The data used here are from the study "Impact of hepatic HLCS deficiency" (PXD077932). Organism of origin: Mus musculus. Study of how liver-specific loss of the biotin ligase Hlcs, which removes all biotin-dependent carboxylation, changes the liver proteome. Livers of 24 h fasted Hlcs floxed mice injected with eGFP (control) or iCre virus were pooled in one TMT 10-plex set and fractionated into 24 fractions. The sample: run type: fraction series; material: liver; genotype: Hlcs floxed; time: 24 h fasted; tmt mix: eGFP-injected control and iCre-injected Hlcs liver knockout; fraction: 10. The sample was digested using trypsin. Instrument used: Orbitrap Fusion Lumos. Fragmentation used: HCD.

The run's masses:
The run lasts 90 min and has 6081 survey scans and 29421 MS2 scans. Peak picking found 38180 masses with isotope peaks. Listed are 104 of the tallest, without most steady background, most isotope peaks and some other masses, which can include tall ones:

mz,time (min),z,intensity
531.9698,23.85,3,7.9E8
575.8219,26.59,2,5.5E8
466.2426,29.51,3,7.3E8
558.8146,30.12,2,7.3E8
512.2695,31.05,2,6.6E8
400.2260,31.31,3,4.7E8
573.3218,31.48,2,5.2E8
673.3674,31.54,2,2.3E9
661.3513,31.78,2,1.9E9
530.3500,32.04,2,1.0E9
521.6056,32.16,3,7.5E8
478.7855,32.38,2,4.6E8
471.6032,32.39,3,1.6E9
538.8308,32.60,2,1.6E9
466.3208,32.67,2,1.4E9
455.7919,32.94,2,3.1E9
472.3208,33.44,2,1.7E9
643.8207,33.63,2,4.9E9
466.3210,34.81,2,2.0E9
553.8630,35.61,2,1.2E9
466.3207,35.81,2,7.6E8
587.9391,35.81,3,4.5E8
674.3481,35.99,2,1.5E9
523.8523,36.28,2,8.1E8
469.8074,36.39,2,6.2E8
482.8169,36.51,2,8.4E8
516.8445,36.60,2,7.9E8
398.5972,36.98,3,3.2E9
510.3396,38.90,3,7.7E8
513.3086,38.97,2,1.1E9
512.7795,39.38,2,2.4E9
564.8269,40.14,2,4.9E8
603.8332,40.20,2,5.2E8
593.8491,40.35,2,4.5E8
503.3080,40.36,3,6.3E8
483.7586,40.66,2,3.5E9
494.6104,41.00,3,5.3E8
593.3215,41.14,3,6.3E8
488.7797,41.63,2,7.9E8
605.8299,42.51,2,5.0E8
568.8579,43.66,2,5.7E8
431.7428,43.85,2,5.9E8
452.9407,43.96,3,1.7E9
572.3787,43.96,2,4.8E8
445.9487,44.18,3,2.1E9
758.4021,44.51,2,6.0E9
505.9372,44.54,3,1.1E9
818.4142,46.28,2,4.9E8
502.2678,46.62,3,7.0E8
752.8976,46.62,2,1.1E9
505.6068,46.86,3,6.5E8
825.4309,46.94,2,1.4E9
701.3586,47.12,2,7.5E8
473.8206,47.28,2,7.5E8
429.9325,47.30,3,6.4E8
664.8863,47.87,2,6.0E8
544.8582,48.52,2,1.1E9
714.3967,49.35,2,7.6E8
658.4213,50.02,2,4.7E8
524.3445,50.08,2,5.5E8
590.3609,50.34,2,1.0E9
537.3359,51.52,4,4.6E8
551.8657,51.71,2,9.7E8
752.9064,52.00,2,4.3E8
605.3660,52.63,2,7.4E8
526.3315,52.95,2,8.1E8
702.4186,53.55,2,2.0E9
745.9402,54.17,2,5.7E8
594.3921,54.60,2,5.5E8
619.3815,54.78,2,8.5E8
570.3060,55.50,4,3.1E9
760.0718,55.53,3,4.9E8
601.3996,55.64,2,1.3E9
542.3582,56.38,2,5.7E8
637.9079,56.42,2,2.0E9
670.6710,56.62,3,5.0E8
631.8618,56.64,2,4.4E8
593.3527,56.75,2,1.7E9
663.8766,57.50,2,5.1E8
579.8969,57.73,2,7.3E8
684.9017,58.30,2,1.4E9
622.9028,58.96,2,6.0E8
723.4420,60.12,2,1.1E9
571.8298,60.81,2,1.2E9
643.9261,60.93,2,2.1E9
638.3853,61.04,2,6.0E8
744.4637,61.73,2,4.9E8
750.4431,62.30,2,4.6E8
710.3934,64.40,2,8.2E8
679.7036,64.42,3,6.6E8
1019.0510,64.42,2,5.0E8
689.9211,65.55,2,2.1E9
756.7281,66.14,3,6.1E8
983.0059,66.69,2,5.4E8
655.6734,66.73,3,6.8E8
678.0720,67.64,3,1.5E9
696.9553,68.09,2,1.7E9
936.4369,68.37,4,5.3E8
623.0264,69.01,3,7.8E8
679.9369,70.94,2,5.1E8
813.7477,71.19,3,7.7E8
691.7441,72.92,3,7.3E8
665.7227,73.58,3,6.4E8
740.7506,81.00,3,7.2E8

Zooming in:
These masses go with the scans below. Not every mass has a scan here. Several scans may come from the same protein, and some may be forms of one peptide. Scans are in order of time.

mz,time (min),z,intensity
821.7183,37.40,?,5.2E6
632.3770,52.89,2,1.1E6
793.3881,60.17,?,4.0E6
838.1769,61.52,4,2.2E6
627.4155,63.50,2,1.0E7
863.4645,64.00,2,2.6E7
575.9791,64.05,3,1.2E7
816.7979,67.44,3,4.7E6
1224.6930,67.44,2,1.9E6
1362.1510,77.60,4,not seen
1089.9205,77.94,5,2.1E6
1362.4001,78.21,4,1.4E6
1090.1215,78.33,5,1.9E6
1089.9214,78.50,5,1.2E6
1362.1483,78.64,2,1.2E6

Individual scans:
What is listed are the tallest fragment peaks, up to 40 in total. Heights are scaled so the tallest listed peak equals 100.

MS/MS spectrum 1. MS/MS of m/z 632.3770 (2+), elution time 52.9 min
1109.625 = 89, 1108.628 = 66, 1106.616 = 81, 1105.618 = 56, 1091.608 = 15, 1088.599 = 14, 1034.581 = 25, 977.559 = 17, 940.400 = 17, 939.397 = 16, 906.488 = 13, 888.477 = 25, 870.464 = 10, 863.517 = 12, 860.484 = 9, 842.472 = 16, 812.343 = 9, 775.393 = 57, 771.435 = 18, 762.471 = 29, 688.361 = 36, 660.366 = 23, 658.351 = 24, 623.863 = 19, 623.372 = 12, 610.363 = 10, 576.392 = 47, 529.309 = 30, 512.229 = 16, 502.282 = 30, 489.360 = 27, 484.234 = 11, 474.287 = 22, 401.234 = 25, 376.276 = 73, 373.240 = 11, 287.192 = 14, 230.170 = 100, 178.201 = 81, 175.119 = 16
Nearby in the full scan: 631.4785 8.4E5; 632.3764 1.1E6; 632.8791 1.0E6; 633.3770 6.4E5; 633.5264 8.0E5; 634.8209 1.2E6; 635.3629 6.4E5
Marked peaks: [(230.170, "cleaved tag"), (287.192, "b1"), (373.240, "a2"), (376.276, "y1"), (401.234, "b2"), (474.287, "a3"), (489.360, "y2"), (502.282, "b3"), (576.392, "y3"), (623.372, "precursor-H2O++"), (623.863, "precursor-NH3++"), (660.366, "a4"), (688.361, "b4"), (762.471, "y4"), (775.393, "b5"), (860.484, "a6"), (863.517, "y5"), (870.464, "b6-H2O"), (888.477, "b6"), (977.559, "y6")]
Putative peptide: [TMT6plex]-GNTWSLK[TMT6plex]
Confidence: near certain
Protein: Lysosomal acid lipase/cholesteryl ester hydrolase (Lipa, Q9Z0M5)

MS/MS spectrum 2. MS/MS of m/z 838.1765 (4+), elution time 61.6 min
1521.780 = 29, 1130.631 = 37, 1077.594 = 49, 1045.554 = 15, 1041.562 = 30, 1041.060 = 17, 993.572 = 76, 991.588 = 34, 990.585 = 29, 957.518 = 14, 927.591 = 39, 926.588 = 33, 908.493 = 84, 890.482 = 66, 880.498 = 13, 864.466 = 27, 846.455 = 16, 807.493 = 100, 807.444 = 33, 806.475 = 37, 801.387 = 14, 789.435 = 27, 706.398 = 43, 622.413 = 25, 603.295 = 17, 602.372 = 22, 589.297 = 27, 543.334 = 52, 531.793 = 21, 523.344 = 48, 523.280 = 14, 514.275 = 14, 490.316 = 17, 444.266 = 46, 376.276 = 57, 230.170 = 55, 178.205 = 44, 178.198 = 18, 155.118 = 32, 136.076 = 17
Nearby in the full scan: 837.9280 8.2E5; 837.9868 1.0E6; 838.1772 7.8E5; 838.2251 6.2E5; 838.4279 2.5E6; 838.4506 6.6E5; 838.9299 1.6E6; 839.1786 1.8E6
Marked peaks: [(136.076, "immonium Y"), (230.170, "cleaved tag"), (376.276, "y1"), (444.266, "b2"), (514.275, "b7-H2O++"), (523.280, "b7++"), (523.344, "y2"), (543.334, "b3"), (603.295, "b8++"), (622.413, "y3"), (706.398, "b4"), (789.435, "b5-H2O"), (807.444, "b5"), (807.493, "y5"), (880.498, "a6"), (890.482, "b6-H2O"), (908.493, "b6"), (993.572, "y6"), (1045.554, "b7"), (1130.631, "y7")]
Putative peptide: [TMT6plex]-VDVYTTHC[Carbamidomethyl]PAGTSVQNM[Oxidation]LHWGQVFK[TMT6plex]
Confidence: near certain
Protein: Lysosomal acid lipase/cholesteryl ester hydrolase (Lipa, Q9Z0M5)

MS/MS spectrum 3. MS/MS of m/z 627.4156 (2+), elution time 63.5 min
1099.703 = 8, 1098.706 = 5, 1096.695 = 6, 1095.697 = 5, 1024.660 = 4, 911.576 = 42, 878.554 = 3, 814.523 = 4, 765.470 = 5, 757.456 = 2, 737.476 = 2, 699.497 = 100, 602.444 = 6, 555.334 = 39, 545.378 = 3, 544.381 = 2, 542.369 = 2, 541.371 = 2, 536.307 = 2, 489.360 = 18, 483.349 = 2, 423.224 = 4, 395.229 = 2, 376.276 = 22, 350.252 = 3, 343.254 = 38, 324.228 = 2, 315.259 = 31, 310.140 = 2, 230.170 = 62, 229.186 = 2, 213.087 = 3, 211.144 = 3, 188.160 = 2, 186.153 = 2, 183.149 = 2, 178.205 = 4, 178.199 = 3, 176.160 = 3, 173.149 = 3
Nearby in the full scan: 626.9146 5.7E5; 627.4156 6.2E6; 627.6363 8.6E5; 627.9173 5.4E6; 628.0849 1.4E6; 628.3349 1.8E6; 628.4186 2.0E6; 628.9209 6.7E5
Marked peaks: [(183.149, "int. PL-CO"), (211.144, "int. PL"), (213.087, "int. PD"), (230.170, "cleaved tag"), (310.140, "int. PDP"), (315.259, "a1"), (324.228, "int. PLL"), (343.254, "b1"), (350.252, "y4++"), (376.276, "y1"), (423.224, "int. PDPL"), (489.360, "y2"), (536.307, "int. PDPLL"), (555.334, "b3"), (602.444, "y3"), (699.497, "y4"), (737.476, "a5"), (765.470, "b5"), (814.523, "y5"), (878.554, "b6"), (911.576, "y6")]
Putative peptide: [TMT6plex]-LPDPLLK[TMT6plex]
Confidence: near certain
Protein: Lysosomal acid lipase/cholesteryl ester hydrolase (Lipa, Q9Z0M5)

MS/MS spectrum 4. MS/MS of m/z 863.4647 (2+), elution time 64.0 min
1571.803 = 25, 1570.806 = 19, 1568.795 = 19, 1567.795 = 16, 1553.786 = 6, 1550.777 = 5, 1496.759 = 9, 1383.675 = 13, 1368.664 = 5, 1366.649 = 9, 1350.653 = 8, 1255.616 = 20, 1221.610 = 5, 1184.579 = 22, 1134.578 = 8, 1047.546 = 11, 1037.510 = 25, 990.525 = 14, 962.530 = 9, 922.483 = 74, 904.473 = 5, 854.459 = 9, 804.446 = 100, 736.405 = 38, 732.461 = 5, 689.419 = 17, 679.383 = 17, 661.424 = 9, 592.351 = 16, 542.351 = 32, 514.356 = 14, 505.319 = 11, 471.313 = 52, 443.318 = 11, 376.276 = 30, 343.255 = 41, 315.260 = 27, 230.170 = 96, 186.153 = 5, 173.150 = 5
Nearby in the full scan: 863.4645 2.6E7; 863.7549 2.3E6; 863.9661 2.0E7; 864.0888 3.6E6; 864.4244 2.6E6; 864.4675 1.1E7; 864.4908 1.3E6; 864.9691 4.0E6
Marked peaks: [(230.170, "cleaved tag"), (315.260, "a1"), (343.255, "b1"), (376.276, "y1"), (443.318, "a2"), (471.313, "b2"), (505.319, "y2"), (514.356, "a3"), (542.351, "b3"), (592.351, "y3"), (661.424, "a4"), (679.383, "y4"), (689.419, "b4"), (736.405, "y5"), (804.446, "b5"), (854.459, "precursor-H2O++"), (904.473, "y6-H2O"), (922.483, "y6"), (962.530, "a6"), (990.525, "b6"), (1037.510, "y7"), (1047.546, "b7"), (1134.578, "b8"), (1184.579, "y8"), (1221.610, "b9"), (1255.616, "y9"), (1350.653, "b10"), (1366.649, "y10-NH3"), (1383.675, "y10")]
Putative peptide: [TMT6plex]-LQAFDWGSSEK[TMT6plex]
Confidence: near certain
Protein: Lysosomal acid lipase/cholesteryl ester hydrolase (Lipa, Q9Z0M5)

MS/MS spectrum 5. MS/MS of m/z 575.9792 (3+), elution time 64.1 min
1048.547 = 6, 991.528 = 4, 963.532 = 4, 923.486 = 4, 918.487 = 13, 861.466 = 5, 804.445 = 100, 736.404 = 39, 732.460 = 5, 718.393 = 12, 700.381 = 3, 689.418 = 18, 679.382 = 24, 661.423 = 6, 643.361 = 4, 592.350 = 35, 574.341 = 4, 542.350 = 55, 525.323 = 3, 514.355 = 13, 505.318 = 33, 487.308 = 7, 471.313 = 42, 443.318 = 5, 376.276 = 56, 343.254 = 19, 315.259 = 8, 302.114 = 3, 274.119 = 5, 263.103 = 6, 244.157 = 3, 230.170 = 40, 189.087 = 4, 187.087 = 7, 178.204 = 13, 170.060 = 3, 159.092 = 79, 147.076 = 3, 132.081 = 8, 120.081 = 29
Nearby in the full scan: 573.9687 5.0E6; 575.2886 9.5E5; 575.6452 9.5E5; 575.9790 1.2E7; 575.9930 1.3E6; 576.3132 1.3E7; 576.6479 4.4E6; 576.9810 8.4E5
Same neutral mass as scan 4, in a different charge state and at about the same time. Recurring here: that scan's b3, b4, b5, y1, y2, y3, y4 and y5.
Marked peaks: [(120.081, "immonium F"), (159.092, "immonium W"), (230.170, "cleaved tag"), (244.157, "y2-H2O++"), (263.103, "int. FD"), (274.119, "int. DW-CO"), (302.114, "int. DW"), (315.259, "a1"), (343.254, "b1"), (376.276, "y1"), (443.318, "a2"), (471.313, "b2"), (487.308, "y2-H2O"), (505.318, "y2"), (514.355, "a3"), (525.323, "b3-NH3"), (542.350, "b3"), (574.341, "y3-H2O"), (592.350, "y3"), (661.423, "a4"), (679.382, "y4"), (689.418, "b4"), (718.393, "y5-H2O"), (736.404, "y5"), (804.445, "b5")]
Putative peptide: [TMT6plex]-LQAFDWGSSEK[TMT6plex]
Confidence: near certain
Protein: Lysosomal acid lipase/cholesteryl ester hydrolase (Lipa, Q9Z0M5)

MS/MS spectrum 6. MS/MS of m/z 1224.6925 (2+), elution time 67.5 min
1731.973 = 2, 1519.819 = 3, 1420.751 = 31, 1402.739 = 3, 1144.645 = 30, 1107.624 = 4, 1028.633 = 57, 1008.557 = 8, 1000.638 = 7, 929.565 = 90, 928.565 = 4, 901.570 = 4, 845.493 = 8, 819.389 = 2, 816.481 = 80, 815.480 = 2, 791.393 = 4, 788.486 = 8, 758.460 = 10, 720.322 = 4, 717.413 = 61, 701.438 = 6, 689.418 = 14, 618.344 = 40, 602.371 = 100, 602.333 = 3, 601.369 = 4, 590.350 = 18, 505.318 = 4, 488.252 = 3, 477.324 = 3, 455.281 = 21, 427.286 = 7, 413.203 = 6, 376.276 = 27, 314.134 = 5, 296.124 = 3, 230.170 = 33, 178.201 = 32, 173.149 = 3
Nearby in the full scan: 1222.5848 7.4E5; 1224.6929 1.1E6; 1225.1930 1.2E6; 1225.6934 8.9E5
Marked peaks: [(230.170, "cleaved tag"), (296.124, "int. PSE-H2O"), (314.134, "int. PSE"), (376.276, "y1"), (413.203, "int. VPSE"), (427.286, "a2"), (455.281, "b2"), (505.318, "y2"), (590.350, "a3"), (602.371, "y3"), (618.344, "b3"), (689.418, "a4"), (701.438, "y4"), (717.413, "b4"), (758.460, "y5"), (788.486, "a5"), (816.481, "b5"), (845.493, "y6"), (901.570, "a6"), (929.565, "b6"), (1000.638, "a7"), (1008.557, "y7"), (1028.633, "b7"), (1107.624, "y8"), (1402.739, "y11-H2O"), (1420.751, "y11"), (1519.819, "y12"), (1731.973, "y14")]
Putative peptide: [TMT6plex]-PQYVVLVPSEVYSGVPEK[TMT6plex]
Confidence: near certain
Protein: Pregnancy zone protein (Pzp, Q61838)

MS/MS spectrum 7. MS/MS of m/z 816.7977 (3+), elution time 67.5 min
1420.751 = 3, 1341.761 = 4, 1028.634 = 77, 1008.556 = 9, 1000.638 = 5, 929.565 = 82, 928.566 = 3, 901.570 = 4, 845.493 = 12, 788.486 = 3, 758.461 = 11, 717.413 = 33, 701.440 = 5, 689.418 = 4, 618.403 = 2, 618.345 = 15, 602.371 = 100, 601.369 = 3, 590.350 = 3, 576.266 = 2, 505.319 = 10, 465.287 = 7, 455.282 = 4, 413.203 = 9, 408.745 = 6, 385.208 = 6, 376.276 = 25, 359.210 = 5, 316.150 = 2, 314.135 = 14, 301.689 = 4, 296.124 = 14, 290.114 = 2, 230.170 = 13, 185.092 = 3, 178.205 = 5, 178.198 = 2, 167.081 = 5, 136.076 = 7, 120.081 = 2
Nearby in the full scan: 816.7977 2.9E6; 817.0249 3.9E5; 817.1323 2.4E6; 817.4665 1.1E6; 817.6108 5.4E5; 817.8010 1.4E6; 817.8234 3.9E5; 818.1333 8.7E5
Same neutral mass as scan 6, at another charge and at about the same time. Recurring here: scan 6's y1, y2, y3, y4, y5, y6, y7 and y11.
Marked peaks: [(136.076, "immonium Y"), (167.081, "int. PS-H2O"), (185.092, "int. PS"), (230.170, "cleaved tag"), (296.124, "int. PSE-H2O"), (301.689, "y3++"), (314.135, "int. PSE"), (316.150, "int. SEV"), (376.276, "y1"), (413.203, "int. VPSE"), (455.282, "b2"), (505.319, "y2"), (576.266, "int. PSEVY"), (590.350, "a3"), (602.371, "y3"), (618.345, "b3"), (689.418, "a4"), (701.440, "y4"), (717.413, "b4"), (758.461, "y5"), (845.493, "y6"), (901.570, "a6"), (929.565, "b6"), (1000.638, "a7"), (1008.556, "y7"), (1028.634, "b7"), (1341.761, "b10"), (1420.751, "y11")]
Putative peptide: [TMT6plex]-PQYVVLVPSEVYSGVPEK[TMT6plex]
Confidence: near certain
Protein: Pregnancy zone protein (Pzp, Q61838)

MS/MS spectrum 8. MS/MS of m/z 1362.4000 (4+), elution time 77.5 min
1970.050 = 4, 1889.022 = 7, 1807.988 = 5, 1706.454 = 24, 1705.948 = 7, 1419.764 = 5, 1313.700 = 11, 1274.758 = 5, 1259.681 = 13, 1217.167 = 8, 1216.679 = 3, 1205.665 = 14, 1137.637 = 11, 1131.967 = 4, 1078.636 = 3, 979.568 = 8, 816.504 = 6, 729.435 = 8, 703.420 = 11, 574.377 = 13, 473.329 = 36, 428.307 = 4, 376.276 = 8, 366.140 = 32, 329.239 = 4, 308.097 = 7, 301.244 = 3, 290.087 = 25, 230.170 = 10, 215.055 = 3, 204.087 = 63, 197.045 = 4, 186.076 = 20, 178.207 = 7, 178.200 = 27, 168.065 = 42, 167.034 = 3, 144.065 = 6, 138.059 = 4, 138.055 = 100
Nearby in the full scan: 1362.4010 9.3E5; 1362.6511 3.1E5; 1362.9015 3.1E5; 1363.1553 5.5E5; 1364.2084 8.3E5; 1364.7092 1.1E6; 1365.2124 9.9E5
Marked peaks: none made
Putative peptide: no peptide assigned

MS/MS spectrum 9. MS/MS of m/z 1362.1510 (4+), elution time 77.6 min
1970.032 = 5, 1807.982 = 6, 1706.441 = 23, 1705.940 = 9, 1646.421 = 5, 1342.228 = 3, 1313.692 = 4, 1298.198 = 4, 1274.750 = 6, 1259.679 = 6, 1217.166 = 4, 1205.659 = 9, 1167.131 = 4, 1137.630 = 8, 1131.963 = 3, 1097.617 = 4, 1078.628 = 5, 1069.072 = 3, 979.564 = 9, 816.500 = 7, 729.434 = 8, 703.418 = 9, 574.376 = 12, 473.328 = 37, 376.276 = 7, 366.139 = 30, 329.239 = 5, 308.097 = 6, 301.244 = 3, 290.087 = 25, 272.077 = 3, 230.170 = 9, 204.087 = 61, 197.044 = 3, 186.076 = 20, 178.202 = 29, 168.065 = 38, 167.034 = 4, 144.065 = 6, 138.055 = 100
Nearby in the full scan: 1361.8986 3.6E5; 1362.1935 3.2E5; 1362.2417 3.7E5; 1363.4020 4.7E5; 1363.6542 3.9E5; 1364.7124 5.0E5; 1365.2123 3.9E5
Marked peaks: none made
Putative peptide: unassigned

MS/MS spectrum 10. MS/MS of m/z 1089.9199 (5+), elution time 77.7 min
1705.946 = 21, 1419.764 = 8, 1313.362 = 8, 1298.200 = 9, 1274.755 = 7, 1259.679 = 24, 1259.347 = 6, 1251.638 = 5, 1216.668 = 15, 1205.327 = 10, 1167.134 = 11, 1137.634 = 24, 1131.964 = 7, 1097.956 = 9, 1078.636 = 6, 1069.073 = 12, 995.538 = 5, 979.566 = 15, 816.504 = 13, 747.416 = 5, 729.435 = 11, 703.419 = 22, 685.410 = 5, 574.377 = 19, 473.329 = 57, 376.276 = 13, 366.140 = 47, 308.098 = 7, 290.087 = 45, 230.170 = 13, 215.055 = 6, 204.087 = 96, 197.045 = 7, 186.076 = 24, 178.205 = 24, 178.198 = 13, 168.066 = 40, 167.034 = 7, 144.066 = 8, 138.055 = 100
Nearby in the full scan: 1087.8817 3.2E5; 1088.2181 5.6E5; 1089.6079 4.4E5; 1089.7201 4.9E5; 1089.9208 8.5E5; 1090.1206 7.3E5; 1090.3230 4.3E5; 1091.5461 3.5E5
Marked peaks: [(138.055, "HexNAc fragment oxonium"), (144.066, "HexNAc fragment oxonium"), (168.066, "HexNAc-2H2O oxonium"), (186.076, "HexNAc-H2O oxonium"), (204.087, "HexNAc oxonium"), (230.170, "cleaved tag"), (290.087, "NeuGc-H2O oxonium"), (308.098, "NeuGc oxonium"), (366.140, "HexHexNAc oxonium"), (376.276, "y1"), (473.329, "y2"), (574.377, "y3"), (685.410, "y4-H2O"), (703.419, "y4"), (729.435, "b5"), (816.504, "y5"), (979.566, "y6"), (1078.636, "y7"), (1137.634, "Y1+++"), (1205.327, "Y2+++"), (1259.347, "Y3+++"), (1259.679, "Y3+++ M+1"), (1274.755, "y9"), (1313.362, "Y4+++"), (1705.946, "Y1++")]
Putative peptide: [TMT6plex]-VVSVDISFRPLN[Glycan:HexNAc4Hex5NeuGc2]ETFPVVYIETPK[TMT6plex] via the M+1 peak
Confidence: very likely
Protein: Pregnancy zone protein (Pzp, Q61838)

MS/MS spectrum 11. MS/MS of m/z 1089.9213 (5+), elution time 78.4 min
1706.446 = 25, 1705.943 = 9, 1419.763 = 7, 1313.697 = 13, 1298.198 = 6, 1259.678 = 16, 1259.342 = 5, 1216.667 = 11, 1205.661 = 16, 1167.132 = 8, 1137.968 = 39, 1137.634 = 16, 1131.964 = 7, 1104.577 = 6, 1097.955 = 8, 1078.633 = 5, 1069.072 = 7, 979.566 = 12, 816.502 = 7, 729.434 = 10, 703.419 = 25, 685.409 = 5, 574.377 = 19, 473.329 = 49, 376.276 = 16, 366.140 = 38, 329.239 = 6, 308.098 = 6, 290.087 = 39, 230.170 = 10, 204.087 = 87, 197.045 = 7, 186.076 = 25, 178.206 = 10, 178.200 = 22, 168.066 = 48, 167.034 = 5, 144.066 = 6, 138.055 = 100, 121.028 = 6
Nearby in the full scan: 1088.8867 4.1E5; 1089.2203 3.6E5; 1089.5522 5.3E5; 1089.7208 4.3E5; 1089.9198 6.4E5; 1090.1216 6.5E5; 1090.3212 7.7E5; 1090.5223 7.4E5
Marked peaks: [(138.055, "HexNAc fragment oxonium"), (144.066, "HexNAc fragment oxonium"), (168.066, "HexNAc-2H2O oxonium"), (186.076, "HexNAc-H2O oxonium"), (204.087, "HexNAc oxonium"), (230.170, "cleaved tag"), (290.087, "NeuGc-H2O oxonium"), (308.098, "NeuGc oxonium"), (329.239, "b1"), (366.140, "HexHexNAc oxonium"), (376.276, "y1"), (473.329, "y2"), (574.377, "y3"), (685.409, "y4-H2O"), (703.419, "y4"), (729.434, "b5"), (816.502, "y5"), (979.566, "y6"), (1078.633, "y7"), (1137.634, "Y1+++"), (1137.968, "Y1+++ M+1"), (1259.342, "Y3+++"), (1259.678, "Y3+++ M+1"), (1705.943, "Y1++"), (1706.446, "Y1++ M+1")]
Putative peptide: [TMT6plex]-VVSVDISFRPLN[Glycan:HexNAc4Hex5NeuGc2]ETFPVVYIETPK[TMT6plex] via the M+1 peak
Confidence: very likely
Protein: Pregnancy zone protein (Pzp, Q61838)

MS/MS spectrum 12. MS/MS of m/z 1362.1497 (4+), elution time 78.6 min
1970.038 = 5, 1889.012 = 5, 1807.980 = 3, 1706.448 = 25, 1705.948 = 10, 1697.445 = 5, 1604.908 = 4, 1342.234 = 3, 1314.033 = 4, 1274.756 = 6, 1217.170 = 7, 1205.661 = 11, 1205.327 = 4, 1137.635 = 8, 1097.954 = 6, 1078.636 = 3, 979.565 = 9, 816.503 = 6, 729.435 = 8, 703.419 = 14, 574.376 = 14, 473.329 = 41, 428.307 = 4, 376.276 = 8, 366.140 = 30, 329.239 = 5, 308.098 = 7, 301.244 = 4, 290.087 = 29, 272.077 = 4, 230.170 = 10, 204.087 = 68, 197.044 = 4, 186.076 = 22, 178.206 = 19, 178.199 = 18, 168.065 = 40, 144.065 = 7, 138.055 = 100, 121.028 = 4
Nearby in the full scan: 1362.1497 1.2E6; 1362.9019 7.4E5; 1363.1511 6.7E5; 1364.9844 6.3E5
Marked peaks: [(138.055, "HexNAc fragment oxonium"), (144.065, "HexNAc fragment oxonium"), (168.065, "HexNAc-2H2O oxonium"), (186.076, "HexNAc-H2O oxonium"), (204.087, "HexNAc oxonium"), (230.170, "cleaved tag"), (290.087, "NeuGc-H2O oxonium"), (301.244, "a1"), (308.098, "NeuGc oxonium"), (329.239, "b1"), (366.140, "HexHexNAc oxonium"), (376.276, "y1"), (428.307, "b2"), (473.329, "y2"), (574.376, "y3"), (703.419, "y4"), (729.435, "b5"), (816.503, "y5"), (979.565, "y6"), (1078.636, "y7"), (1137.635, "Y1+++"), (1205.327, "Y2+++"), (1205.661, "Y2+++ M+1"), (1274.756, "y9"), (1705.948, "Y1++"), (1706.448, "Y1++ M+1")]
Putative peptide: [TMT6plex]-VVSVDISFRPLN[Glycan:HexNAc4Hex5NeuGc2]ETFPVVYIETPK[TMT6plex] via the M+1 peak
Confidence: very likely
Protein: Pregnancy zone protein (Pzp, Q61838)

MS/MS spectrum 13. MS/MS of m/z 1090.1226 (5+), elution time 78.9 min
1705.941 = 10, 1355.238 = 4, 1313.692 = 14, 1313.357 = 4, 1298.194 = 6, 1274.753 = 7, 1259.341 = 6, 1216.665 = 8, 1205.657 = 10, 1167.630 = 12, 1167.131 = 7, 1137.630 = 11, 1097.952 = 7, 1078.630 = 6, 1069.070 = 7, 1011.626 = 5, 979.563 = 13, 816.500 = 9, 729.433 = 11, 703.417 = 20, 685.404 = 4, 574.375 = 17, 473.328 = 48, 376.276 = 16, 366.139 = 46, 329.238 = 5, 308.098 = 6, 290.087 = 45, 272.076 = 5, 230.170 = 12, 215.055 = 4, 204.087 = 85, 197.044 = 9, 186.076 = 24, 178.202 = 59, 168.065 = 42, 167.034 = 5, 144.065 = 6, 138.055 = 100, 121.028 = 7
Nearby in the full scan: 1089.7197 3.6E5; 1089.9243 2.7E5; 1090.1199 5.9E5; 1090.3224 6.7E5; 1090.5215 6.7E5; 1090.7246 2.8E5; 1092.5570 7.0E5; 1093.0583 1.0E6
Marked peaks: [(138.055, "HexNAc fragment oxonium"), (144.065, "HexNAc fragment oxonium"), (168.065, "HexNAc-2H2O oxonium"), (186.076, "HexNAc-H2O oxonium"), (204.087, "HexNAc oxonium"), (230.170, "cleaved tag"), (290.087, "NeuGc-H2O oxonium"), (308.098, "NeuGc oxonium"), (329.238, "b1"), (366.139, "HexHexNAc oxonium"), (376.276, "y1"), (473.328, "y2"), (574.375, "y3"), (685.404, "y4-H2O"), (703.417, "y4"), (729.433, "b5"), (816.500, "y5"), (979.563, "y6"), (1078.630, "y7"), (1137.630, "Y1+++"), (1259.341, "Y3+++"), (1274.753, "y9"), (1313.357, "Y4+++"), (1313.692, "Y4+++ M+1"), (1705.941, "Y1++")]
Putative peptide: [TMT6plex]-VVSVDISFRPLN[Glycan:HexNAc4Hex5NeuGc2]ETFPVVYIETPK[TMT6plex] via the M+2 peak
Confidence: very likely
Protein: Pregnancy zone protein (Pzp, Q61838)

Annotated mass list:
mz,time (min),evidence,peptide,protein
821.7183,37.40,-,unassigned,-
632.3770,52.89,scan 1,[TMT6plex]-GNTWSLK[TMT6plex],Lipa
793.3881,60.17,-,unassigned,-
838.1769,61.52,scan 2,[TMT6plex]-VDVYTTHC[Carbamidomethyl]PAGTSVQNM[Oxidation]LHWGQVFK[TMT6plex],Lipa
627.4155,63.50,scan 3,[TMT6plex]-LPDPLLK[TMT6plex],Lipa
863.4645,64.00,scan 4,[TMT6plex]-LQAFDWGSSEK[TMT6plex],Lipa
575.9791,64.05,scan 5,[TMT6plex]-LQAFDWGSSEK[TMT6plex],Lipa
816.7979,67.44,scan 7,[TMT6plex]-PQYVVLVPSEVYSGVPEK[TMT6plex],Pzp
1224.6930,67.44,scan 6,[TMT6plex]-PQYVVLVPSEVYSGVPEK[TMT6plex],Pzp
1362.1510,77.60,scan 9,unassigned,-
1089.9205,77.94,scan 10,[TMT6plex]-VVSVDISFRPLN[Glycan:HexNAc4Hex5NeuGc2]ETFPVVYIETPK[TMT6plex] via the M+1 peak,Pzp
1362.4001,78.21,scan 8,unassigned,-
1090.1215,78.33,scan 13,[TMT6plex]-VVSVDISFRPLN[Glycan:HexNAc4Hex5NeuGc2]ETFPVVYIETPK[TMT6plex] via the M+2 peak,Pzp
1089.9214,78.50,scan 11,[TMT6plex]-VVSVDISFRPLN[Glycan:HexNAc4Hex5NeuGc2]ETFPVVYIETPK[TMT6plex] via the M+1 peak,Pzp
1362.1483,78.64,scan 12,[TMT6plex]-VVSVDISFRPLN[Glycan:HexNAc4Hex5NeuGc2]ETFPVVYIETPK[TMT6plex] via the M+1 peak,Pzp

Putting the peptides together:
- Scans 1, 2, 3, 4 and 5: 4 peptides of Lysosomal acid lipase/cholesteryl ester hydrolase (Lipa, Q9Z0M5). These scans cover residues 120-126, 217-223, 275-299 and 303-313 of its 397 residues.
- Scans 6, 7, 10, 11, 12 and 13: 2 peptides of Pregnancy zone protein (Pzp, Q61838). These scans cover residues 29-46 and 146-169 of its 1495 residues.